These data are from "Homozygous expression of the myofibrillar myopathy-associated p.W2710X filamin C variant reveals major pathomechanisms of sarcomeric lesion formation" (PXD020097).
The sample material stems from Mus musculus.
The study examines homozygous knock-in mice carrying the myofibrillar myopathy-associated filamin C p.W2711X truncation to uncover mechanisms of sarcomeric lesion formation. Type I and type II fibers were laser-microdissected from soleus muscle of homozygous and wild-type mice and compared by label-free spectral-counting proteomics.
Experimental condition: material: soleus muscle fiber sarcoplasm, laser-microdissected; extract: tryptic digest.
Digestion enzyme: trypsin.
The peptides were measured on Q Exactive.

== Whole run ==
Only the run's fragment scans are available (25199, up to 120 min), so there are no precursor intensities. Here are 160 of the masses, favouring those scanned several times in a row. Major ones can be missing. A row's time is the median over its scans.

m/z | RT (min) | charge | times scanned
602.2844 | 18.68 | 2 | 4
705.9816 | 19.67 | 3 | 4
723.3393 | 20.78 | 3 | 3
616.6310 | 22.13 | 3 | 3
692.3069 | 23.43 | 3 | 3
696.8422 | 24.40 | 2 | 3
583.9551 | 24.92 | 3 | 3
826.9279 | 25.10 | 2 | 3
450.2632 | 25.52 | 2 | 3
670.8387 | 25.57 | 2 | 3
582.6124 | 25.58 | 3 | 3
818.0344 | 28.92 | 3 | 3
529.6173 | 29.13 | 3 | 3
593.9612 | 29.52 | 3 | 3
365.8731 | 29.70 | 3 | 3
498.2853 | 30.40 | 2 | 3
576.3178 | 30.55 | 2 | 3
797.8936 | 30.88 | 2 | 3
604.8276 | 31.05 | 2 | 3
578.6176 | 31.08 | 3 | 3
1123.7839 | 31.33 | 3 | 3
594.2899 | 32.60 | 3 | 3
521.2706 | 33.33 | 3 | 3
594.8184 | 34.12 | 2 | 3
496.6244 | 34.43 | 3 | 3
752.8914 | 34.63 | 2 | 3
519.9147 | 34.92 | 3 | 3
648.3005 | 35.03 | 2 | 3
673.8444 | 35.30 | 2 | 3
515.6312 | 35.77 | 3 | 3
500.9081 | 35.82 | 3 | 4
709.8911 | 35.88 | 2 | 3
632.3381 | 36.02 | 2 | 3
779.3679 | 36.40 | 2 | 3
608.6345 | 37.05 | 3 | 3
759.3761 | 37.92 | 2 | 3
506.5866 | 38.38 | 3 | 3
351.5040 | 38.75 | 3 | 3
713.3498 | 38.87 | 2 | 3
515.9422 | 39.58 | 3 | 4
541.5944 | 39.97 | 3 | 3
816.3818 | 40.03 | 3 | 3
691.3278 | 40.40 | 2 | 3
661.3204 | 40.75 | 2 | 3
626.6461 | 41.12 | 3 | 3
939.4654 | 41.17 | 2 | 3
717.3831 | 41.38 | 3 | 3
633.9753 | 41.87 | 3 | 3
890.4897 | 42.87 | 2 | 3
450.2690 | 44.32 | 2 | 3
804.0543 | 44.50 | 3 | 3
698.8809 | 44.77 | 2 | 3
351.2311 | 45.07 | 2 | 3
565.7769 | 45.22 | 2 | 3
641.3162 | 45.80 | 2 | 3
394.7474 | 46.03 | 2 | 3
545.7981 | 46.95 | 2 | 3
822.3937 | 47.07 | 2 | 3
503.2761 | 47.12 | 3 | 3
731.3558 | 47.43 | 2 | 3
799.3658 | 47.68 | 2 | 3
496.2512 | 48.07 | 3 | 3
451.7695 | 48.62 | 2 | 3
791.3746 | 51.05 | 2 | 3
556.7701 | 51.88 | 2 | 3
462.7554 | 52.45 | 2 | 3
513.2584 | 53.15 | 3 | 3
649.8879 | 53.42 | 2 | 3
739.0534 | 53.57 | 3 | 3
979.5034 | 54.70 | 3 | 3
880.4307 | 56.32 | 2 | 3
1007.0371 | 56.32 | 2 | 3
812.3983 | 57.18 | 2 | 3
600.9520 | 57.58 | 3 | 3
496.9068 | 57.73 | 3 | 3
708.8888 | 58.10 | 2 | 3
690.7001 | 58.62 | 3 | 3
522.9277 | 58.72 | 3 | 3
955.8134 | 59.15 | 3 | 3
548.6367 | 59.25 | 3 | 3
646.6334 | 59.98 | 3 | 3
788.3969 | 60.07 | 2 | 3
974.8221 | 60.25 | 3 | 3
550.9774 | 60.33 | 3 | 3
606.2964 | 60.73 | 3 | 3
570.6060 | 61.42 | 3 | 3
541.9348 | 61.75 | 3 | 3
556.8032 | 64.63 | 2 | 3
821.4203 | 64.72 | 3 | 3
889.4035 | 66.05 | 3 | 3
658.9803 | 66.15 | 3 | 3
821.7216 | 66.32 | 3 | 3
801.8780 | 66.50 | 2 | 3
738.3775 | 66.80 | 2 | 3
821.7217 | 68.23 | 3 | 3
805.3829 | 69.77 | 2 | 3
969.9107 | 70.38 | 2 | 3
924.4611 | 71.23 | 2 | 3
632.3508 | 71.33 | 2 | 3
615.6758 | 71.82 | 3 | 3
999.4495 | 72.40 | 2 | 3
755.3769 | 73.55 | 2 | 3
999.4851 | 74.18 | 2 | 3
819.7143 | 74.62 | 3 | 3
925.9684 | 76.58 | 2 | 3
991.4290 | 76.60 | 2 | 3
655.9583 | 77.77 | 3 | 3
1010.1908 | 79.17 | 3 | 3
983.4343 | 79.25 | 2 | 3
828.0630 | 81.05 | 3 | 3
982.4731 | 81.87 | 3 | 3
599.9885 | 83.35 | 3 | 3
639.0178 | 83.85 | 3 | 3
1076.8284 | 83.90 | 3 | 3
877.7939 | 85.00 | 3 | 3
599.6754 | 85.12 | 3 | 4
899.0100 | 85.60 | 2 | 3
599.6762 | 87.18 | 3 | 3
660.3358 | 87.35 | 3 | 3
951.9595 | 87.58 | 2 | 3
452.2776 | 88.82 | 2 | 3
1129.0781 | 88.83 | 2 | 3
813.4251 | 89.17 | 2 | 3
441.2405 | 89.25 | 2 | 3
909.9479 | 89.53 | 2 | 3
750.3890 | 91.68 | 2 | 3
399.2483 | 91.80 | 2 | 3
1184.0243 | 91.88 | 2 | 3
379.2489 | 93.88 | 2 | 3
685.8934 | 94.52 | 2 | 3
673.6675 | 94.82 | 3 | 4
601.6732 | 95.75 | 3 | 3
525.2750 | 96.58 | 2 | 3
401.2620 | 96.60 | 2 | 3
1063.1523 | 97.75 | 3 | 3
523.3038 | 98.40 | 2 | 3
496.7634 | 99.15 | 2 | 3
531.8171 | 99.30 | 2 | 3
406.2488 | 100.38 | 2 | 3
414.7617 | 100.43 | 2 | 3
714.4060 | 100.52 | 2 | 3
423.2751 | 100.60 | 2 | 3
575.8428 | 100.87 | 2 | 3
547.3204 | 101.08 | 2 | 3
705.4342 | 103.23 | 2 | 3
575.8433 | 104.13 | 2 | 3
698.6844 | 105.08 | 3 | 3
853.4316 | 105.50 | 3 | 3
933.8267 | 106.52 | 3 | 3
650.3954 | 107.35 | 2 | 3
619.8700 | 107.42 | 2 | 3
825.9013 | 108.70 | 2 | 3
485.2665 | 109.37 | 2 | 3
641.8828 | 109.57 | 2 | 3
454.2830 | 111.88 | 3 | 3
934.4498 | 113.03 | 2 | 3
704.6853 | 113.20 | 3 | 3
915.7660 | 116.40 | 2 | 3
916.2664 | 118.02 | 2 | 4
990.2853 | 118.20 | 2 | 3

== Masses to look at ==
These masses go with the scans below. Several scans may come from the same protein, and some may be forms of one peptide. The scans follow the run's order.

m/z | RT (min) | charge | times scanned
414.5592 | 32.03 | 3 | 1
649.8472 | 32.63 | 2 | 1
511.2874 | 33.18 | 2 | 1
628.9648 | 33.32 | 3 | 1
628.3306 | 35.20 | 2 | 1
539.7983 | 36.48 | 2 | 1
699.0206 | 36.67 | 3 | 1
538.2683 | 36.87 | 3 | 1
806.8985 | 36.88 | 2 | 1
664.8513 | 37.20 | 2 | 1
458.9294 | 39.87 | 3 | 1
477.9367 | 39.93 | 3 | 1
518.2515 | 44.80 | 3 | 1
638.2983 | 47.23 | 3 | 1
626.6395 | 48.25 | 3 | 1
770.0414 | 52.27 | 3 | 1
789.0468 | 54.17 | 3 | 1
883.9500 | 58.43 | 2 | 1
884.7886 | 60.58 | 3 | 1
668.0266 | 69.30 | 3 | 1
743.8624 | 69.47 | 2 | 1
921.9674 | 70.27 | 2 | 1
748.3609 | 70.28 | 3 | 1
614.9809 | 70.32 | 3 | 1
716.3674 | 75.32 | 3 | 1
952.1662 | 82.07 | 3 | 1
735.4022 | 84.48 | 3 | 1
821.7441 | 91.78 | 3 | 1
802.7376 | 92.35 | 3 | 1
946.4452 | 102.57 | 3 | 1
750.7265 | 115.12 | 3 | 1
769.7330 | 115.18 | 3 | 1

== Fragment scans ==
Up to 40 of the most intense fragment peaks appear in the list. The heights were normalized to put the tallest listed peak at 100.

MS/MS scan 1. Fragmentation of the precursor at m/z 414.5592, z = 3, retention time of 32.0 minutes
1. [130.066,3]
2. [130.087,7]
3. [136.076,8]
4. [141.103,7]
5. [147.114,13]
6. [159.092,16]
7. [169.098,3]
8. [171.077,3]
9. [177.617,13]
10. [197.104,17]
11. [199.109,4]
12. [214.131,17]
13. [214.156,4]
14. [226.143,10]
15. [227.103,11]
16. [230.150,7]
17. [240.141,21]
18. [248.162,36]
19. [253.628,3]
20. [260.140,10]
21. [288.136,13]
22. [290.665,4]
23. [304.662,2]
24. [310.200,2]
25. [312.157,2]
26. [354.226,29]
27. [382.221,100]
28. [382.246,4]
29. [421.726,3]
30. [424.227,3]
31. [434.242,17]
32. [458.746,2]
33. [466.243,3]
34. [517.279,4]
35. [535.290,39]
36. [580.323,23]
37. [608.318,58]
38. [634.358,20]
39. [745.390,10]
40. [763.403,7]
Shortlist:
1. GRPAPEVTWTK	high
From: Titin (Ttn, A2ASS6)
Identified fragments: 382.22 (b4), 608.32 (b6), 535.29 (y4), 248.16 (y2), 354.23 (a4), 580.32 (a6), 240.14 (b5²⁺), 634.36 (y5), 434.24 (y3), 214.13 (b2), 197.10 (b2-NH3), 159.09 (W immonium), 147.11 (y1), 288.14 (int(TW)), 227.10 (int(PE)), 745.39 (y6-H2O), 260.14 (int(TW-CO)), 763.40 (y6), 130.09 (y1-NH3), 141.10 (int(PA-CO)), 230.15 (y2-H2O), 199.11 (int(PE-CO)), 517.28 (y4-H2O), 421.73 (y7-H2O²⁺), 169.10 (int(PA)), 304.66 (b6²⁺)

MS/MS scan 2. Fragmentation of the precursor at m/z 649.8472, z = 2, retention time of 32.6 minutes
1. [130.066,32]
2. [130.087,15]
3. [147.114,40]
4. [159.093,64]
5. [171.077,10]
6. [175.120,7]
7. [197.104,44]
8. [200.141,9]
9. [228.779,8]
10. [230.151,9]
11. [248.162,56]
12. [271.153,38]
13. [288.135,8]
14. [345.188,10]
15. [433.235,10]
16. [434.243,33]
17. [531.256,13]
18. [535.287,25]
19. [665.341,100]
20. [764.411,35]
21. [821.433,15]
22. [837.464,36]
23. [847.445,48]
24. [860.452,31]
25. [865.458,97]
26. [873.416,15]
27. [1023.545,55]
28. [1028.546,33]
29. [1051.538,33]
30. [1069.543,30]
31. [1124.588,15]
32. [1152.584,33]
Compared with scan 1, this peptide measures about 57.02 Da heavier. Recurring here: that scan's y1, y2, y3 and y4. Moved by the same mass: scan 1's b2 to 271.15, b6 to 665.34.
Shortlist:
1. (cam)-GRPAPEVTWTK	medium
From: Titin (Ttn, A2ASS6), if the peptide is right
Identified fragments: 665.34 (b6), 865.46 (b8), 159.09 (W immonium), 248.16 (y2), 1023.55 (a9), 847.45 (b8-H2O), 147.11 (y1), 271.15 (b2), 837.46 (a8), 764.41 (b7), 1028.55 (y9), 1051.54 (b9), 434.24 (y3), 1152.58 (b10), 860.45 (y7), 535.29 (y4), 130.09 (y1-NH3), 1124.59 (a10), 433.24 (b8²⁺), 230.15 (y2-H2O), 288.14 (int(TW))

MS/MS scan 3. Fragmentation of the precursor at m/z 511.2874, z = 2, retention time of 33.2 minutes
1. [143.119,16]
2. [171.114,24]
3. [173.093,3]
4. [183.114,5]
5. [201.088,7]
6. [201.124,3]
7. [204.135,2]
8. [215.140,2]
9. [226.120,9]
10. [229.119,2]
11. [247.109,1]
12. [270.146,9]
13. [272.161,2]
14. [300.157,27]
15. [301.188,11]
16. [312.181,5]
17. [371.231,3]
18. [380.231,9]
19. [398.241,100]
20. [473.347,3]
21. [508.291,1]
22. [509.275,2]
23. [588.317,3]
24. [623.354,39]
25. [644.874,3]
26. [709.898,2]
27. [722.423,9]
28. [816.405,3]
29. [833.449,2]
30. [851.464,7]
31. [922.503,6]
Shortlist:
1. VAEVPQPPGK	high
From: Titin (Ttn, A2ASS6)
Identified fragments: 398.24 (y4), 623.35 (y6), 300.16 (b3), 171.11 (b2), 143.12 (a2), 301.19 (y3), 380.23 (y4-H2O), 226.12 (int(PQ)), 722.42 (y7), 851.46 (y8), 201.09 (int(AE)), 922.50 (y9), 312.18 (y6²⁺), 201.12 (int(EV-CO)), 173.09 (int(AE-CO)), 204.14 (y2), 509.28 (y5-NH3), 272.16 (a3), 229.12 (int(EV)), 833.45 (y8-H2O)

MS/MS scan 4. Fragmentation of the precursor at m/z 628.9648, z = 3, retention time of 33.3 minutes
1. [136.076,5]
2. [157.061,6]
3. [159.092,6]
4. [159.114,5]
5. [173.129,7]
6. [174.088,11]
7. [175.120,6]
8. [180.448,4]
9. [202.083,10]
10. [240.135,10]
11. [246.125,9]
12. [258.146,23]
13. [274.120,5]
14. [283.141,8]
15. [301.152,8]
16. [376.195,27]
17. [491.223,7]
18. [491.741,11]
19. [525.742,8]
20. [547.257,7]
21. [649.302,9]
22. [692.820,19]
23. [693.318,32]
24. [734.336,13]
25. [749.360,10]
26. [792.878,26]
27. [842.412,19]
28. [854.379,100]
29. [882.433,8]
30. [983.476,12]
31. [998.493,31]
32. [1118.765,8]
Shortlist:
1. NSVSLSWEKPEHDGGSR	high
From: Titin (Ttn, A2ASS6)
Identified fragments: 854.38 (y8), 693.32 (y12²⁺+i), 376.20 (y4), 792.88 (y14²⁺), 258.15 (int(EK)), 842.41 (y15²⁺), 692.82 (y12²⁺), 174.09 (a2), 491.74 (y9²⁺), 749.36 (y13²⁺), 240.14 (int(EK-H2O)), 202.08 (b2), 246.13 (int(SW-CO)), 649.30 (y11²⁺), 301.15 (b3), 283.14 (b3-H2O), 491.22 (y5), 547.26 (y10-H2O²⁺), 175.12 (y1), 159.09 (W immonium), 274.12 (int(SW))

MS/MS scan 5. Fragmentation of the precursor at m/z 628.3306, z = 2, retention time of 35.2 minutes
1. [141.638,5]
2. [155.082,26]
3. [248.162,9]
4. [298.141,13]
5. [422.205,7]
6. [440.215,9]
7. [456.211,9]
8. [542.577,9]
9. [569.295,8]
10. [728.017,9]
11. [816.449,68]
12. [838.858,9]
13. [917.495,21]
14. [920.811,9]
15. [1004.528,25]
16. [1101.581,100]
Shortlist:
1. GPPSTPEASAITK	fairly high
From: Titin (Ttn, A2ASS6)
Identified fragments: 1101.58 (y11), 816.45 (y8), 155.08 (b2), 1004.53 (y10), 917.50 (y9), 298.14 (int(PEA)), 440.22 (b5), 456.21 (int(PEASA)), 248.16 (y2), 569.30 (int(PEASAI)), 422.21 (b5-H2O)

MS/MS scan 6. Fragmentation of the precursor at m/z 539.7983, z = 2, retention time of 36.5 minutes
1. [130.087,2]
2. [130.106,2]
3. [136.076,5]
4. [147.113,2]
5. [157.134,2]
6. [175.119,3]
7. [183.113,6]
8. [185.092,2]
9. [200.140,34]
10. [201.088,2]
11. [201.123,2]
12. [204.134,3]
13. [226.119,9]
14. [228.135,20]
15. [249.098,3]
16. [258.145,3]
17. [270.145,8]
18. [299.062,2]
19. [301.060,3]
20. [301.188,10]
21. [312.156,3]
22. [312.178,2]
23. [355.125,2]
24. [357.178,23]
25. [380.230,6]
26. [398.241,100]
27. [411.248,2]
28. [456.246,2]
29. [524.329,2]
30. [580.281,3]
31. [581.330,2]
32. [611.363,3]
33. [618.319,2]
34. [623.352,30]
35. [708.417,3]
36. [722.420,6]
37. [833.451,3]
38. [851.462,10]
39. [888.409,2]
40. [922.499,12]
Compared with scan 3, the neutral mass is about 57.02 Da heavier. The peaks in common include scan 3's y2, y3, y4, y6, y6²⁺, y7, y8 and y9. Moved by the same mass: scan 3's b2 to 228.14, b3 to 357.18.
Shortlist:
1. (cam)-VAEVPQPPGK	fairly high
From: Titin (Ttn, A2ASS6)
Identified fragments: 398.24 (y4), 200.14 (a2), 623.35 (y6), 357.18 (b3), 228.14 (b2), 922.50 (y9), 851.46 (y8), 301.19 (y3), 226.12 (int(PQ)), 722.42 (y7), 380.23 (y4-H2O), 204.13 (y2), 833.45 (y8-H2O), 456.25 (b4), 147.11 (y1), 130.09 (y1-NH3), 312.18 (y6²⁺), 201.09 (int(AE))

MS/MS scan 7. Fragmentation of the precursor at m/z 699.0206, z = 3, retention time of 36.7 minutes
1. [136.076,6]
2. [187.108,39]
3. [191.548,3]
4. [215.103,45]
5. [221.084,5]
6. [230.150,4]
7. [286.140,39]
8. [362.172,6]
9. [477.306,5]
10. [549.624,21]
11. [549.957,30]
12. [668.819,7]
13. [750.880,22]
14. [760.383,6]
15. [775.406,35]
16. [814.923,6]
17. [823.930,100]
Shortlist:
1. DVAYPPGPPSNAHVTDTTKK	fairly high
From: Titin (Ttn, A2ASS6)
Identified fragments: 823.93 (y16²⁺), 215.10 (b2), 286.14 (b3), 187.11 (a2), 775.41 (y15²⁺), 136.08 (Y immonium), 814.92 (y16-H2O²⁺), 477.31 (y4), 230.15 (y4-H2O²⁺)

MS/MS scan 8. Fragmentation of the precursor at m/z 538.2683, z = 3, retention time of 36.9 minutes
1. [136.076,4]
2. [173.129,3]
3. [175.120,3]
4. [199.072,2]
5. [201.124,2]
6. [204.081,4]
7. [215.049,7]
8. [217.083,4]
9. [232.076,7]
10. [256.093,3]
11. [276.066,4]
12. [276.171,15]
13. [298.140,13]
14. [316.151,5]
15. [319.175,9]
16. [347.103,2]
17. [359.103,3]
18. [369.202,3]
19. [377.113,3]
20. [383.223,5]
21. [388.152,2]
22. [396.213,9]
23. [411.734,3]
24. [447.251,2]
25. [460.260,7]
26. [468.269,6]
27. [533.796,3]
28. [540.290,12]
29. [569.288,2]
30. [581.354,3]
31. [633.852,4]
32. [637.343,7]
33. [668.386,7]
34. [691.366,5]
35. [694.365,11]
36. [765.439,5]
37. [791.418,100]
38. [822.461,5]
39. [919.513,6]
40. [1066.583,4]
Shortlist:
1. AC(cam)DTVFKPGPPGNPR	high
From: Titin (Ttn, A2ASS6)
Identified fragments: 791.42 (y8), 276.17 (int(FK)), 298.14 (int(DTV-H2O)), 540.29 (y5), 694.37 (y7), 319.18 (y6²⁺), 396.21 (y8²⁺), 637.34 (y6), 232.08 (b2), 460.26 (y9²⁺), 919.51 (y9), 316.15 (int(DTV)), 691.37 (y13²⁺), 1066.58 (y10), 204.08 (a2), 217.08 (int(DT)), 276.07 (int(C(cam)D)), 633.85 (y12²⁺), 533.80 (y10²⁺), 359.10 (int(C(cam)DT-H2O)), 173.13 (int(TV-CO)), 377.11 (int(C(cam)DT)), 175.12 (y1), 199.07 (int(DT-H2O)), 201.12 (int(TV)), 347.10 (b3)

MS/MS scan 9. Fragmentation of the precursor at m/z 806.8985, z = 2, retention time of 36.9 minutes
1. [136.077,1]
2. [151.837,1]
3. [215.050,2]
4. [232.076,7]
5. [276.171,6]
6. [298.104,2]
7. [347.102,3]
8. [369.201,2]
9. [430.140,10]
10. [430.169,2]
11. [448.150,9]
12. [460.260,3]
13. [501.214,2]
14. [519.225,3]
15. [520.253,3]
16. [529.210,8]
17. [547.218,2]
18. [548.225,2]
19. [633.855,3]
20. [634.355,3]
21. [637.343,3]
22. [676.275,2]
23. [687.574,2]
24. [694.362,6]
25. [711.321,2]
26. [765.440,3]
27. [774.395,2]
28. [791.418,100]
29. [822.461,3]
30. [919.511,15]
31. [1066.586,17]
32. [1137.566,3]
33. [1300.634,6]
Same neutral mass as scan 8, at another charge and at about the same time. Recurring here: that scan's b3, y6, y7, y8, y9, y9²⁺, y10 and y12²⁺.
Shortlist:
1. AC(cam)DTVFKPGPPGNPR	high
From: Titin (Ttn, A2ASS6)
Identified fragments: 791.42 (y8), 1066.59 (y10), 919.51 (y9), 430.14 (b4-H2O), 448.15 (b4), 529.21 (b5-H2O), 232.08 (b2), 276.17 (int(FK)), 694.36 (y7), 519.23 (a5), 460.26 (y9²⁺), 637.34 (y6), 634.36 (y12²⁺+i), 633.86 (y12²⁺), 347.10 (b3), 520.25 (int(PGPPGN)), 774.40 (y8-NH3), 676.28 (b6-H2O), 547.22 (b5)

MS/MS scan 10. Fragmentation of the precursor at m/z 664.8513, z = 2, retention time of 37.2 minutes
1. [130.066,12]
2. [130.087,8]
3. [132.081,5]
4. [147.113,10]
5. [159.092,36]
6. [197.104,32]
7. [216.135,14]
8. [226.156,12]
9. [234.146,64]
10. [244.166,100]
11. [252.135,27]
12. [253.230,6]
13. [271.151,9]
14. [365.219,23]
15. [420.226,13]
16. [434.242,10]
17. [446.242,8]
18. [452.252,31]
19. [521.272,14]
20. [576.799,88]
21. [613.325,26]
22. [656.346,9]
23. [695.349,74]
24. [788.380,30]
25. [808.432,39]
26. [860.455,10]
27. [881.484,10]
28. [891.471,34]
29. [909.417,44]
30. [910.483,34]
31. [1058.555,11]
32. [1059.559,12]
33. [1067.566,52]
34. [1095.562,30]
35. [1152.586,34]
Shortlist:
1. (cam)-GRPTPEITWSK	medium
From: Titin (Ttn, A2ASS6), if the peptide is right
Identified fragments: 695.35 (b6), 234.15 (y2), 1067.57 (a9), 808.43 (b7), 159.09 (W immonium), 891.47 (b8-H2O), 1095.56 (b9), 521.27 (y4), 216.14 (y2-H2O), 420.23 (y3), 1059.56 (y9+i), 1058.56 (y9), 860.46 (y7), 147.11 (y1), 656.35 (precursor-NH3²⁺), 271.15 (b2), 446.24 (b8-H2O²⁺), 130.09 (y1-NH3)

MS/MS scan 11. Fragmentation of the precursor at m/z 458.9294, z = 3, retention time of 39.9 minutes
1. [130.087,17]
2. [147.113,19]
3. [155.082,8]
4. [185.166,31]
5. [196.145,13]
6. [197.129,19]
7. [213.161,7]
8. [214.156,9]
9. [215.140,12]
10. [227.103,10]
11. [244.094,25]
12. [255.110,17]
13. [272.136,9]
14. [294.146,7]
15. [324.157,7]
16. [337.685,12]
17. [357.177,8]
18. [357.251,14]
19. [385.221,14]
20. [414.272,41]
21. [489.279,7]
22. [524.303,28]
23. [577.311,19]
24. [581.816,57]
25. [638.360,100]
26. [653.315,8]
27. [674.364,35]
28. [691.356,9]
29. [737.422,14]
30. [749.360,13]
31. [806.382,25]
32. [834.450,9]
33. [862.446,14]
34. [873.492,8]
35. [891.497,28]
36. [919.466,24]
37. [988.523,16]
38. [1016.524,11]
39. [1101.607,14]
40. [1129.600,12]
Shortlist:
1. VLDRPGPPEGPLK	high
From: Titin (Ttn, A2ASS6)
Identified fragments: 638.36 (b6), 581.82 (y11²⁺), 414.27 (y4), 185.17 (a2), 524.30 (y10²⁺), 891.50 (y9), 147.11 (y1), 130.09 (y1-NH3), 737.42 (y7), 385.22 (int(LDR)), 357.25 (y3), 227.10 (int(PE)), 272.14 (int(DR)), 873.49 (y9-H2O), 155.08 (int(PG)), 213.16 (b2), 324.16 (int(PPE))

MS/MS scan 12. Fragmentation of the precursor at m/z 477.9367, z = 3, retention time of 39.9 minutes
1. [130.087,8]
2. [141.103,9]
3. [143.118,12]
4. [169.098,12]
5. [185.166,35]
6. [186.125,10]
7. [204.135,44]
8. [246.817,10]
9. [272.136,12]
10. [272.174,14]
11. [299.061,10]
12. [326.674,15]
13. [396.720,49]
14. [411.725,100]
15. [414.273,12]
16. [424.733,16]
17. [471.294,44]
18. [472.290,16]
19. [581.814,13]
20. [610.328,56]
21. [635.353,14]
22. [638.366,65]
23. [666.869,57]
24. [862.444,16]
Shortlist:
1. VLDRPGPPEGPLK(cam)	very low
2. VLDRPGPPE(cam)GPLK	very low
Too few site-determining ions to place the modification firmly.
From: Titin (Ttn, A2ASS6), if the peptide is right
Identified fragments, assuming the first: 638.37 (b6), 666.87 (y12²⁺), 610.33 (y11²⁺), 204.14 (y1), 471.29 (y4), 185.17 (a2), 414.27 (y3), 272.14 (int(DR)), 186.13 (y1-H2O)

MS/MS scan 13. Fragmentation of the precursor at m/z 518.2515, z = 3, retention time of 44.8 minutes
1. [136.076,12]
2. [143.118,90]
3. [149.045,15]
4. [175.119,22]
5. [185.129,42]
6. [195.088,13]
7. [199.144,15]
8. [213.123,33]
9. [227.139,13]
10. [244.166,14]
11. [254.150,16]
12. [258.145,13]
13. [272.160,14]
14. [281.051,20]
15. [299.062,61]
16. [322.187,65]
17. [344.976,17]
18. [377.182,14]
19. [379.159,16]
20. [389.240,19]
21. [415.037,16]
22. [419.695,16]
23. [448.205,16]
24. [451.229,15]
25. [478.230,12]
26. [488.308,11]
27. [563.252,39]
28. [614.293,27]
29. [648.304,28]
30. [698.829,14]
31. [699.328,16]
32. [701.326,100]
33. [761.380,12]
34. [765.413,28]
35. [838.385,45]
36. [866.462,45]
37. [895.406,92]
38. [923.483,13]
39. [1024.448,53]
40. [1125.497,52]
Shortlist:
1. (cam)-VTGLTEGHSYEFR	fairly high
From: Titin (Ttn, A2ASS6)
Identified fragments: 701.33 (y5), 895.41 (y7), 322.19 (y2), 1024.45 (y8), 1125.50 (y9), 838.39 (y6), 563.25 (y9²⁺), 648.30 (y11²⁺), 614.29 (y4), 175.12 (y1), 699.33 (y12²⁺+i), 419.70 (y6²⁺), 254.15 (int(TGL-H2O)), 448.21 (y7²⁺), 451.23 (y3), 698.83 (y12²⁺), 272.16 (int(TGL)), 195.09 (int(GH)), 258.15 (b2), 136.08 (Y immonium)

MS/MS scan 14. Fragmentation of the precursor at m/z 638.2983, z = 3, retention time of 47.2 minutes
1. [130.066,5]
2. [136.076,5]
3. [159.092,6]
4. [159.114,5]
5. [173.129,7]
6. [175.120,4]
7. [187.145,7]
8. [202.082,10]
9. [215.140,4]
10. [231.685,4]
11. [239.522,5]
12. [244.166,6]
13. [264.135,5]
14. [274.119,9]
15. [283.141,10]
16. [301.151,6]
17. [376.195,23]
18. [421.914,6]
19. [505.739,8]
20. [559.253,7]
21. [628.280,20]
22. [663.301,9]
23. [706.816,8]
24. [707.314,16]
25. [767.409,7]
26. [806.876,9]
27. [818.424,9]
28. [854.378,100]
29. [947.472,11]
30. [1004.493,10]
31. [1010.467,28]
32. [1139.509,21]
Against scan 4, the neutral mass is about 28.00 Da heavier. Recurring here: that scan's b2, b3, y1, y4 and y8. Shifted by that mass, divided by the ion's charge: scan 4's y9²⁺ to 505.74, y11²⁺ to 663.30, y12²⁺ to 706.82, y14²⁺ to 806.88.
Shortlist:
1. NSVSLSWEK(fo)PEHDGGSR	fairly high
From: Titin (Ttn, A2ASS6)
Identified fragments: 854.38 (y8), 1010.47 (y9), 376.20 (y4), 1139.51 (y10), 628.28 (y6), 202.08 (b2), 283.14 (b3-H2O), 806.88 (y14²⁺), 274.12 (int(SW)), 663.30 (y11²⁺), 505.74 (y9²⁺), 706.82 (y12²⁺), 559.25 (int(SWEK(fo))), 159.09 (W immonium), 301.15 (b3), 175.12 (y1)

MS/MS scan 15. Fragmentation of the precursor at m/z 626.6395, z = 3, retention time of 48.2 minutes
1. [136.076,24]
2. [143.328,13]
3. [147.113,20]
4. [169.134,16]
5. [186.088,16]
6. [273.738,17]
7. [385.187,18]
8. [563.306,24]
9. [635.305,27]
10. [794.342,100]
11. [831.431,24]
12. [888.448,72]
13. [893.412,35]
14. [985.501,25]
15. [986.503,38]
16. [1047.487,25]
Shortlist:
1. (cam)-AGVGEHADVPGPVMVEEK	very low
From: Titin (Ttn, A2ASS6), if the peptide is right
Identified fragments: 794.34 (b8), 888.45 (y8), 893.41 (b9), 635.31 (y5), 1047.49 (b11), 985.50 (y9), 831.43 (y7), 147.11 (y1), 385.19 (int(GPVM)), 186.09 (b2)

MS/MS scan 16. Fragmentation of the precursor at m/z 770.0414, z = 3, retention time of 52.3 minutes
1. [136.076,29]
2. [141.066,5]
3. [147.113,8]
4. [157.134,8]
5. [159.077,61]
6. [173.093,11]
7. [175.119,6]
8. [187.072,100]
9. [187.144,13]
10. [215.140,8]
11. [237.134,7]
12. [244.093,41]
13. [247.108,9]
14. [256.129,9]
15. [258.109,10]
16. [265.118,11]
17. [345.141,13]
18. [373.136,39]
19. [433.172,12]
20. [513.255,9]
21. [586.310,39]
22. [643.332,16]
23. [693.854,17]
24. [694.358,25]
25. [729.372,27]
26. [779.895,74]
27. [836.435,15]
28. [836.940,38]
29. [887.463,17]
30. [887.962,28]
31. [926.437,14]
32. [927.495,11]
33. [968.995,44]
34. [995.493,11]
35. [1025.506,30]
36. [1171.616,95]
Shortlist:
1. DAGEYTITATNPFGTKEEHVK	high
From: Titin (Ttn, A2ASS6)
Identified fragments: 187.07 (b2), 1171.62 (y10), 779.90 (y14²⁺), 159.08 (a2), 244.09 (b3), 373.14 (b4), 586.31 (y10²⁺), 136.08 (Y immonium), 729.37 (y13²⁺), 694.36 (y12²⁺+i), 693.85 (y12²⁺), 643.33 (y11²⁺), 836.44 (y15²⁺), 345.14 (a4), 187.14 (int(TI-CO)), 265.12 (int(YT)), 173.09 (int(TA)), 927.50 (y8), 258.11 (int(AGE)), 247.11 (int(YT-H2O)), 215.14 (int(TI)), 147.11 (y1), 237.13 (int(HV))

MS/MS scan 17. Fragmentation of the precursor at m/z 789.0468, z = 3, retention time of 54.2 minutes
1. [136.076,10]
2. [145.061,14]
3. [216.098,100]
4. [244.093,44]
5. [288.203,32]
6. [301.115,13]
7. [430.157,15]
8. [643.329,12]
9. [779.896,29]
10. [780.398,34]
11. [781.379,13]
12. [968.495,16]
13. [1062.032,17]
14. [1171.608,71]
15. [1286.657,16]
Shortlist:
1. (cam)-DAGEYTITATNPFGTKEEHVK	low
From: Titin (Ttn, A2ASS6), if the peptide is right
Identified fragments: 216.10 (a2), 1171.61 (y10), 244.09 (b2), 780.40 (y14²⁺+i), 779.90 (y14²⁺), 968.50 (y17²⁺), 430.16 (b4), 145.06 (a1), 301.12 (b3), 643.33 (y11²⁺), 136.08 (Y immonium)

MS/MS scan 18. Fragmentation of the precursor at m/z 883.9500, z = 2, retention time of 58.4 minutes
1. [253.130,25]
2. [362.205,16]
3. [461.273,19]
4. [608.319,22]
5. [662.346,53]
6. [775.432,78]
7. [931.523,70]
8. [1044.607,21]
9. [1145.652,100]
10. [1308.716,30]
Shortlist:
1. TDGGQYTLK(fo)LSNVGGTK	fairly high
From: Titin (Ttn, A2ASS6)
Identified fragments: 1145.65 (y11), 775.43 (y8), 931.52 (y9), 662.35 (y7), 1308.72 (y12), 1044.61 (y10), 461.27 (y5), 362.21 (y4)

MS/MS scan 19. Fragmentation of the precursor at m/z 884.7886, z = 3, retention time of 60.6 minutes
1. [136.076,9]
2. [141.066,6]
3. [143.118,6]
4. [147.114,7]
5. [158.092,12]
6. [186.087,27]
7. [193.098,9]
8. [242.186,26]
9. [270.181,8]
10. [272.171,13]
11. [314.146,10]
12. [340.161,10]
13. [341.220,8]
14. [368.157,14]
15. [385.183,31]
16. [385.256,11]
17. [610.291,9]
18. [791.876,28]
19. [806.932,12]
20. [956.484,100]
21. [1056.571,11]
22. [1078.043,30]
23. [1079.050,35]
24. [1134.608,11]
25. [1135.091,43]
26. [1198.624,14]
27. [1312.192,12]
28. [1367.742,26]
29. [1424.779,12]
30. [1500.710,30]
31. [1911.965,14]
Shortlist:
1. NAAGAISK(fo)PSDSTGPITAKDEVELPR	low
From: Titin (Ttn, A2ASS6), if the peptide is right
Identified fragments: 956.48 (y18²⁺), 385.18 (b5), 1078.04 (y20²⁺), 186.09 (b2), 1367.74 (y12), 368.16 (b5-NH3), 1198.62 (y23²⁺), 1911.97 (y18), 272.17 (y2), 1424.78 (y13), 158.09 (a2), 806.93 (y15²⁺), 1056.57 (y9), 385.26 (y3), 314.15 (b4)

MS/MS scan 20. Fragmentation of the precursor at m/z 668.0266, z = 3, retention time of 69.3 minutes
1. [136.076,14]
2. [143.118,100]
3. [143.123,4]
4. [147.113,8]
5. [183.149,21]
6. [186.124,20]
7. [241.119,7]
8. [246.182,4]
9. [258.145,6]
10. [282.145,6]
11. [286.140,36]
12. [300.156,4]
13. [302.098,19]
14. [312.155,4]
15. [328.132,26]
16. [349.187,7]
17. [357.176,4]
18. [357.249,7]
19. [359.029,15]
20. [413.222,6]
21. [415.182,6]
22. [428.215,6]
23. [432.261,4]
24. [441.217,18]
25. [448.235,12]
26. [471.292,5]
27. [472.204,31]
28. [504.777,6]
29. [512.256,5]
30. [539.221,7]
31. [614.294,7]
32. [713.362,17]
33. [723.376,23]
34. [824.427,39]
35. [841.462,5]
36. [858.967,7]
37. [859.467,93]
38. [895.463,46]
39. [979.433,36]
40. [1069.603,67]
Shortlist:
1. (cam)-IDADIYGKPIPTTQWVK	medium
2. ID(cam)ADIYGKPIPTTQWVK	very low
Too few site-determining ions to place the modification firmly.
From: Titin (Ttn, A2ASS6), if the peptide is right
Identified fragments, assuming the first: 143.12 (a1), 859.47 (y7), 1069.60 (y9), 286.14 (b2), 472.20 (b4), 186.12 (int(GK)), 302.10 (int(DAD)), 713.36 (b13-NH3²⁺), 136.08 (Y immonium), 147.11 (y1), 858.97 (y15²⁺), 614.29 (int(PTTQW)), 349.19 (int(YGK)), 258.15 (a2), 415.18 (int(DADI)), 428.22 (int(PTTQ)), 841.46 (y7-H2O), 357.18 (b3), 300.16 (int(ADI)), 432.26 (y3), 246.18 (y2)

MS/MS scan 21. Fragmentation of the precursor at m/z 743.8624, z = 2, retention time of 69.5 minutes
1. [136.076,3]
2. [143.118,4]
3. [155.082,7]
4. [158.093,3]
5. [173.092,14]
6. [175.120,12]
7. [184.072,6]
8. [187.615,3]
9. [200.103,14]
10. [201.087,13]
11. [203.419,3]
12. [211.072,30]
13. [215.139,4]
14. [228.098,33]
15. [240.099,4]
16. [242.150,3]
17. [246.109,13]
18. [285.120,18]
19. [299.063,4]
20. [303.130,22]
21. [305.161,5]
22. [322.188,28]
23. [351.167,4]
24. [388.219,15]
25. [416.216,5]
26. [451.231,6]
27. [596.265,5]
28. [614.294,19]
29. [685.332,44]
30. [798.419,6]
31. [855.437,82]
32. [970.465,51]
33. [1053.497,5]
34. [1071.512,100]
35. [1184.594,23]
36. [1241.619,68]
Shortlist:
1. (cam)-STGLTDGIAYEFR	medium
From: Titin (Ttn, A2ASS6), if the peptide is right
Identified fragments: 1071.51 (y9), 855.44 (y7), 1241.62 (y11), 970.47 (y8), 685.33 (y5), 228.10 (b2-H2O), 322.19 (y2), 1184.59 (y10), 303.13 (b3), 614.29 (y4), 285.12 (b3-H2O), 388.22 (a4), 246.11 (b2), 175.12 (y1), 451.23 (y3), 798.42 (y6), 416.22 (b4), 1053.50 (y9-H2O), 305.16 (y2-NH3), 215.14 (int(LT)), 242.15 (int(GIA)), 136.08 (Y immonium), 158.09 (y1-NH3)

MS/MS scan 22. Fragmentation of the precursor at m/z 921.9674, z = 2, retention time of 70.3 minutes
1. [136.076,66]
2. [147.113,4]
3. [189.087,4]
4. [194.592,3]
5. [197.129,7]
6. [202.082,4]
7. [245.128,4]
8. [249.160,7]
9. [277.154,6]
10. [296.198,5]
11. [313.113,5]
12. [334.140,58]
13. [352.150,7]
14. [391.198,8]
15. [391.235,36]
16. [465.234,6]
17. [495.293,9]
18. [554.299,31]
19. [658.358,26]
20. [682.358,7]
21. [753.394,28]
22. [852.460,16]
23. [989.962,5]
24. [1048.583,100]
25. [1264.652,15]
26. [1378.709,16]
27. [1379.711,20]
Shortlist:
1. STYLNSEPVVAQYPFK	high
From: Titin (Ttn, A2ASS6)
Identified fragments: 1048.58 (y9), 136.08 (Y immonium), 334.14 (b3-H2O), 391.24 (y3), 554.30 (y4), 753.39 (y6), 658.36 (int(PVVAQY)), 1379.71 (y12+i), 1378.71 (y12), 852.46 (y7), 1264.65 (y11), 495.29 (int(PVVAQ)), 391.20 (int(YLN)), 197.13 (int(PV)), 682.36 (y5), 352.15 (b3), 277.15 (y2-NH3), 465.23 (b4), 296.20 (int(PVV)), 147.11 (y1), 189.09 (b2), 245.13 (int(PF)), 202.08 (int(NS))

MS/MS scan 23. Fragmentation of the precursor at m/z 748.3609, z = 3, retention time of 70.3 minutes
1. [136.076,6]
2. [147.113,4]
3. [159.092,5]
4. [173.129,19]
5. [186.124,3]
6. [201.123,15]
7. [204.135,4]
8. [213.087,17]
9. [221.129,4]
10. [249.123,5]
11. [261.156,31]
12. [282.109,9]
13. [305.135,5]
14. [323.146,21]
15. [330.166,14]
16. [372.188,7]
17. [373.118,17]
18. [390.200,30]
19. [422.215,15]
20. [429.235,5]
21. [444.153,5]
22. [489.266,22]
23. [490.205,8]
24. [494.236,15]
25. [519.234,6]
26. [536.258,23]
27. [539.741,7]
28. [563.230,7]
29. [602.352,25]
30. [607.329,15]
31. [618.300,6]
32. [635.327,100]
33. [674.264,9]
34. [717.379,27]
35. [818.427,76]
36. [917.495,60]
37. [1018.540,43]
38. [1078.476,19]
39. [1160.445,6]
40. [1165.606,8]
Shortlist:
1. ANHVNVPDC(cam)AFTVTDLVEGGK	high
From: Titin (Ttn, A2ASS6)
Identified fragments: 635.33 (b6), 818.43 (y8), 917.50 (y9), 1018.54 (y10), 261.16 (y3), 390.20 (y4), 717.38 (y7), 602.35 (y6), 536.26 (b5), 489.27 (y5), 323.15 (b3), 173.13 (int(TV-CO)), 1078.48 (b10), 373.12 (int(PDC(cam))), 213.09 (int(PD)), 607.33 (a6), 422.22 (b4), 201.12 (int(TV)), 330.17 (int(TDL)), 1165.61 (y11), 372.19 (y4-H2O), 539.74 (b10²⁺), 618.30 (b6-NH3), 519.23 (b5-NH3), 444.15 (int(PDC(cam)A)), 429.24 (int(VTDL)), 305.14 (b3-H2O), 249.12 (int(FT)), 204.14 (y2), 221.13 (int(FT-CO)), 147.11 (y1), 186.12 (y2-H2O)

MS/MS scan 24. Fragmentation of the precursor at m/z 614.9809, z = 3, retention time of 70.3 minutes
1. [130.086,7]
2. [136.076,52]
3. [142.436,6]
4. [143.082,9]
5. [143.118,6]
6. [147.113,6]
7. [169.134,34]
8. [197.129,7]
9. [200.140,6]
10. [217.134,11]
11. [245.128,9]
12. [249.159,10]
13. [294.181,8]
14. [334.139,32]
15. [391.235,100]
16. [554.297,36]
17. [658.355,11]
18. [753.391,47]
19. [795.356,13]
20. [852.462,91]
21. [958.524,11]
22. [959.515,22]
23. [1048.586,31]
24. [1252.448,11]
Same neutral mass as scan 22, at another charge and at about the same time. Shared peaks include that scan's y1, y3, y4, y6, y7 and y9.
Shortlist:
1. STYLNSEPVVAQYPFK	fairly high
From: Titin (Ttn, A2ASS6)
Identified fragments: 391.24 (y3), 852.46 (y7), 136.08 (Y immonium), 753.39 (y6), 554.30 (y4), 169.13 (int(PV-CO)), 334.14 (b3-H2O), 1048.59 (y9), 795.36 (b7), 658.36 (int(PVVAQY)), 217.13 (int(PF-CO)), 245.13 (int(PF)), 294.18 (y2), 197.13 (int(PV)), 130.09 (y1-NH3), 147.11 (y1)

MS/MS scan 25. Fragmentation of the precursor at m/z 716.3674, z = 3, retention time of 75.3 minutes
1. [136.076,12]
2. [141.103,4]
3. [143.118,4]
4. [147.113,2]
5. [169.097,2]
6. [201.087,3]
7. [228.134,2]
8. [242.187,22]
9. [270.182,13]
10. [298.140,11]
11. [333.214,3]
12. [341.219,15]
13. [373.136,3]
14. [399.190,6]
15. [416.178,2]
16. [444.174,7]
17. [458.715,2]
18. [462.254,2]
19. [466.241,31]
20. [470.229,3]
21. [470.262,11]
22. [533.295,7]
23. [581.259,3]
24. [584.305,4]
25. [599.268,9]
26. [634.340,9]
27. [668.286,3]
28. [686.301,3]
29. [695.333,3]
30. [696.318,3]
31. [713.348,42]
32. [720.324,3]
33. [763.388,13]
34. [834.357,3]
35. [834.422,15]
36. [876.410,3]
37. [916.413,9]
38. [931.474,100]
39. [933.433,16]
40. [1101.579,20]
Shortlist:
1. (cam)-VLAENEYGIGLPAETAESVK	medium
From: Titin (Ttn, A2ASS6), if the peptide is right
Identified fragments: 931.47 (y9), 713.35 (b6), 466.24 (y9²⁺), 242.19 (a2), 1101.58 (y11), 933.43 (b8), 834.42 (y8), 341.22 (b3), 270.18 (b2), 763.39 (y7), 136.08 (Y immonium), 298.14 (int(PAE)), 470.26 (b4), 634.34 (y6), 916.41 (b8-NH3), 599.27 (int(PAETAE)), 444.17 (int(AENE)), 533.30 (y5), 399.19 (int(PAET)), 141.10 (int(PA-CO)), 584.31 (b5), 470.23 (int(PAETA)), 695.33 (b6-H2O), 876.41 (b7), 333.21 (y3), 201.09 (int(AE)), 696.32 (b6-NH3), 373.14 (int(ENE)), 462.25 (y4), 169.10 (int(PA)), 228.13 (int(GIG)), 147.11 (y1)

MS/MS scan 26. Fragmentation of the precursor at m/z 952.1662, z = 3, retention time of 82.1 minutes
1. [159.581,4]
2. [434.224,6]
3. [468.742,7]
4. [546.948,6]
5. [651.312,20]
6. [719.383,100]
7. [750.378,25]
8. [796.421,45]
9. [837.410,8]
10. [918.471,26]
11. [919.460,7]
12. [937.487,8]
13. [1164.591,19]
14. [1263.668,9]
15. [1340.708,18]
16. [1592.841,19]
Shortlist:
1. EEHVK(fo)VSVLDVPGPPGPIEISNVSAEK	very low
From: Titin (Ttn, A2ASS6), if the peptide is right
Identified fragments: 719.38 (y14²⁺), 796.42 (y16²⁺), 918.47 (b8-H2O), 750.38 (b6), 651.31 (b5), 1164.59 (b10), 1340.71 (y13), 1263.67 (b11), 837.41 (b7), 919.46 (b8-NH3), 468.74 (b8²⁺), 434.22 (y4)

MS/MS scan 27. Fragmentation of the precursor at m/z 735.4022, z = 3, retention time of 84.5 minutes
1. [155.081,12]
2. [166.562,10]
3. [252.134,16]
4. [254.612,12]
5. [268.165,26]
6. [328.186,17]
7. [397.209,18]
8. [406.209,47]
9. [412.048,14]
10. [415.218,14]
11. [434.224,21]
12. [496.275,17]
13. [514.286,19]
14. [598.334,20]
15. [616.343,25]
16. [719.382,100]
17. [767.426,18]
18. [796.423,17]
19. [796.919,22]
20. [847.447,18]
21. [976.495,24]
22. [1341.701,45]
Shortlist:
1. VSVLDVPGPPGPIEISNVSAEK	fairly high
From: Titin (Ttn, A2ASS6)
Identified fragments: 719.38 (y14²⁺), 406.21 (int(PGPPG)), 268.17 (b3-H2O), 976.50 (y9), 796.92 (y16²⁺+i), 434.22 (y4), 514.29 (b5), 397.21 (int(GPIE)), 767.43 (b8), 847.45 (y8), 496.28 (b5-H2O), 328.19 (int(VLD)), 796.42 (y16²⁺), 252.13 (int(PGP)), 415.22 (y8-H2O²⁺), 155.08 (int(PG))

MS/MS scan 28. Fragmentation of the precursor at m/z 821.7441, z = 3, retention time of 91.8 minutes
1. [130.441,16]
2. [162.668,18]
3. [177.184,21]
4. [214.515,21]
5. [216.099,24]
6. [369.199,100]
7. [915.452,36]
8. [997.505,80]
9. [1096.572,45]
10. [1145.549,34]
Shortlist:
1. ASFTNIIDTQFEVTGLLEDH(cam)R	low
From: Titin (Ttn, A2ASS6), if the peptide is right
Identified fragments: 369.20 (y2), 997.51 (y8), 1096.57 (y9), 915.45 (y15²⁺), 216.10 (int(TN))

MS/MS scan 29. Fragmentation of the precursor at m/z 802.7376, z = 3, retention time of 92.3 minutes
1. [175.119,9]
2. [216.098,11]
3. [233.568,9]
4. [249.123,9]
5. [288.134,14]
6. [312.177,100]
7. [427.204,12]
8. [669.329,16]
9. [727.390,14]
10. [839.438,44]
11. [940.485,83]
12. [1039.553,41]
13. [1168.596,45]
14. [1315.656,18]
Shortlist:
1. ASFTNIIDTQFEVTGLLEDHR	fairly high
From: Titin (Ttn, A2ASS6)
Identified fragments: 312.18 (y2), 940.49 (y8), 1168.60 (y10), 839.44 (y7), 1039.55 (y9), 1315.66 (y11), 669.33 (y5), 288.13 (b3-H2O), 427.20 (y3), 216.10 (int(TN)), 249.12 (int(FT)), 175.12 (y1)

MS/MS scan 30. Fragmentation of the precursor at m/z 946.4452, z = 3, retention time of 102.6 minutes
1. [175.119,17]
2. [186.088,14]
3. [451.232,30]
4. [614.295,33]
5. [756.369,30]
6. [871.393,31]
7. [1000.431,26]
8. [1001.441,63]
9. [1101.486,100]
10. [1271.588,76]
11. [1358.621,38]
Shortlist:
1. ANFSNILENEFTVSGLTEDAAYEFR	fairly high
From: Titin (Ttn, A2ASS6)
Identified fragments: 1101.49 (y9), 1271.59 (y11), 1358.62 (y12), 614.30 (y4), 871.39 (y7), 756.37 (y6), 451.23 (y3), 1000.43 (y8), 175.12 (y1), 186.09 (b2)

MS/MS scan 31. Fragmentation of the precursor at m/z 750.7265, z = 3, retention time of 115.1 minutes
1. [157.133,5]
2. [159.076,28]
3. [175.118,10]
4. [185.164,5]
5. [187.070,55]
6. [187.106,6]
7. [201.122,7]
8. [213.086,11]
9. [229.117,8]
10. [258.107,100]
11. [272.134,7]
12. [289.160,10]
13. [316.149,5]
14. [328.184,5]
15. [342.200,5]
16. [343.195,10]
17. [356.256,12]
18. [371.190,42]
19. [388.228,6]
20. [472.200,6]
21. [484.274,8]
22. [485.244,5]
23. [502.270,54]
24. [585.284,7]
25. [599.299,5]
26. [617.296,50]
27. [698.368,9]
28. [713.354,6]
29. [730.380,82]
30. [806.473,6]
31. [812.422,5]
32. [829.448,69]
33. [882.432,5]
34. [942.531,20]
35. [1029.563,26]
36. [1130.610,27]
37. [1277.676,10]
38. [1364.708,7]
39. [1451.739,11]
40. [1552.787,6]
Shortlist:
1. DAAIIDVTSSFTSLVLDNVNR	high
From: Titin (Ttn, A2ASS6)
Identified fragments: 258.11 (b3), 730.38 (y6), 829.45 (y7), 187.07 (b2), 502.27 (y4), 617.30 (y5), 371.19 (b4), 159.08 (a2), 1130.61 (y10), 1029.56 (y9), 942.53 (y8), 1451.74 (y13), 1277.68 (y11), 343.20 (a4), 289.16 (y2), 175.12 (y1), 698.37 (b7), 229.12 (int(ID)), 484.27 (b5), 272.13 (y2-NH3), 1364.71 (y12), 201.12 (int(VT)), 713.35 (y6-NH3), 388.23 (y3), 1552.79 (y14), 316.15 (int(DVT)), 342.20 (int(IID)), 599.30 (b6), 485.24 (y4-NH3), 812.42 (y7-NH3), 328.18 (int(IDV))

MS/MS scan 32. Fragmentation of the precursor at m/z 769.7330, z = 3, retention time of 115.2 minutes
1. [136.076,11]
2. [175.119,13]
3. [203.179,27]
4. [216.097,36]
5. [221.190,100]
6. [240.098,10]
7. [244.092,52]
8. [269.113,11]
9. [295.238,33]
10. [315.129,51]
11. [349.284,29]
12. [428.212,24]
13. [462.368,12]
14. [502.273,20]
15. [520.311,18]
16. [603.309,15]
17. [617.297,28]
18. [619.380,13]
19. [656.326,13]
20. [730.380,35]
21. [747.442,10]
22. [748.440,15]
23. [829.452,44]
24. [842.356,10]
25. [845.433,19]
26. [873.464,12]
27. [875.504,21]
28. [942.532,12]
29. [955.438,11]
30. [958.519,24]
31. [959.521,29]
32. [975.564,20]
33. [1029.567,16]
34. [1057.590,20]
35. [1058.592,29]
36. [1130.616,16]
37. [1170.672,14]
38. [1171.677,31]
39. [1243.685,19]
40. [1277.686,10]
Compared with scan 31, this peptide measures about 57.02 Da heavier. Shared peaks include that scan's y4, y5, y6, y7, y8, y9, y10 and y11. Shifted by that mass: scan 31's b2 to 244.09, b3 to 315.13, b4 to 428.21, b6 to 656.33.
Shortlist:
1. (cam)-DAAIIDVTSSFTSLVLDNVNR	medium
From: Titin (Ttn, A2ASS6), if the peptide is right
Identified fragments: 244.09 (b2), 315.13 (b3), 829.45 (y7), 216.10 (a2), 730.38 (y6), 617.30 (y5), 428.21 (b4), 502.27 (y4), 1029.57 (y9), 1130.62 (y10), 656.33 (b6), 175.12 (y1), 942.53 (y8), 1277.69 (y11)

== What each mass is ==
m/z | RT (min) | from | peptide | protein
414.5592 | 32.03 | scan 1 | GRPAPEVTWTK | Ttn
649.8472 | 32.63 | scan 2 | (cam)-GRPAPEVTWTK (uncertain) | Ttn, if the peptide is right
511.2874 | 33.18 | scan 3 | VAEVPQPPGK | Ttn
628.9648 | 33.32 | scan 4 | NSVSLSWEKPEHDGGSR | Ttn
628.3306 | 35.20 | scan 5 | GPPSTPEASAITK | Ttn
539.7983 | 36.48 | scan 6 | (cam)-VAEVPQPPGK | Ttn
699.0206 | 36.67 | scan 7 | DVAYPPGPPSNAHVTDTTKK | Ttn
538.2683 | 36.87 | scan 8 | AC(cam)DTVFKPGPPGNPR | Ttn
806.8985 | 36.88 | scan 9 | AC(cam)DTVFKPGPPGNPR | Ttn
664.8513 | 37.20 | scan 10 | (cam)-GRPTPEITWSK (uncertain) | Ttn, if the peptide is right
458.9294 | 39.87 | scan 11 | VLDRPGPPEGPLK | Ttn
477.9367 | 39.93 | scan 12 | VLDRPGPPEGPLK(cam) (only a guess) | Ttn, if the peptide is right
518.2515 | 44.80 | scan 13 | (cam)-VTGLTEGHSYEFR | Ttn
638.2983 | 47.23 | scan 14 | NSVSLSWEK(fo)PEHDGGSR | Ttn
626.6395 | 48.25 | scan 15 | (cam)-AGVGEHADVPGPVMVEEK (only a guess) | Ttn, if the peptide is right
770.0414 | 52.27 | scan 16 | DAGEYTITATNPFGTKEEHVK | Ttn
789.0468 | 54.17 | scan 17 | (cam)-DAGEYTITATNPFGTKEEHVK (only a guess) | Ttn, if the peptide is right
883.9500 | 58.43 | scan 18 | TDGGQYTLK(fo)LSNVGGTK | Ttn
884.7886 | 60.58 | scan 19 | NAAGAISK(fo)PSDSTGPITAKDEVELPR (only a guess) | Ttn, if the peptide is right
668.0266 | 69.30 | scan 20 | (cam)-IDADIYGKPIPTTQWVK (uncertain) | Ttn, if the peptide is right
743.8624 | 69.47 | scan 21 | (cam)-STGLTDGIAYEFR (uncertain) | Ttn, if the peptide is right
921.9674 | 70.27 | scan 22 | STYLNSEPVVAQYPFK | Ttn
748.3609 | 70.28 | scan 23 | ANHVNVPDC(cam)AFTVTDLVEGGK | Ttn
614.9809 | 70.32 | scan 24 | STYLNSEPVVAQYPFK | Ttn
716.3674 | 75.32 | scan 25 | (cam)-VLAENEYGIGLPAETAESVK (uncertain) | Ttn, if the peptide is right
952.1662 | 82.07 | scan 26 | EEHVK(fo)VSVLDVPGPPGPIEISNVSAEK (only a guess) | Ttn, if the peptide is right
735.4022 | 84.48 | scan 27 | VSVLDVPGPPGPIEISNVSAEK | Ttn
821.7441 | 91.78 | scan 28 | ASFTNIIDTQFEVTGLLEDH(cam)R (only a guess) | Ttn, if the peptide is right
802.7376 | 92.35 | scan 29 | ASFTNIIDTQFEVTGLLEDHR | Ttn
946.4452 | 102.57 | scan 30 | ANFSNILENEFTVSGLTEDAAYEFR | Ttn
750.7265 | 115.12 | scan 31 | DAAIIDVTSSFTSLVLDNVNR | Ttn
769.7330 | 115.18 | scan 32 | (cam)-DAAIIDVTSSFTSLVLDNVNR (uncertain) | Ttn, if the peptide is right

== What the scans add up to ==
- Scans 1, 3, 4, 5, 6, 7, 8, 9, 11, 13, 14, 16, 18, 22, 23, 24, 27, 29, 30 and 31: 16 peptides of Titin (Ttn, A2ASS6). These scans cover residues 22112-22132, 22235-22277, 22457-22476, 22591-22601, 23195-23219, 23538-23552, 23852-23868, 24113-24128, 24277-24297, 24774-24794, 24916-24925, 26563-26579, 26587-26599, 26692-26704 and 26752-26764 of its 35213 residues. Scans 2, 10, 12, 15, 17, 19, 20, 21, 25, 26, 28 and 32 may belong here too.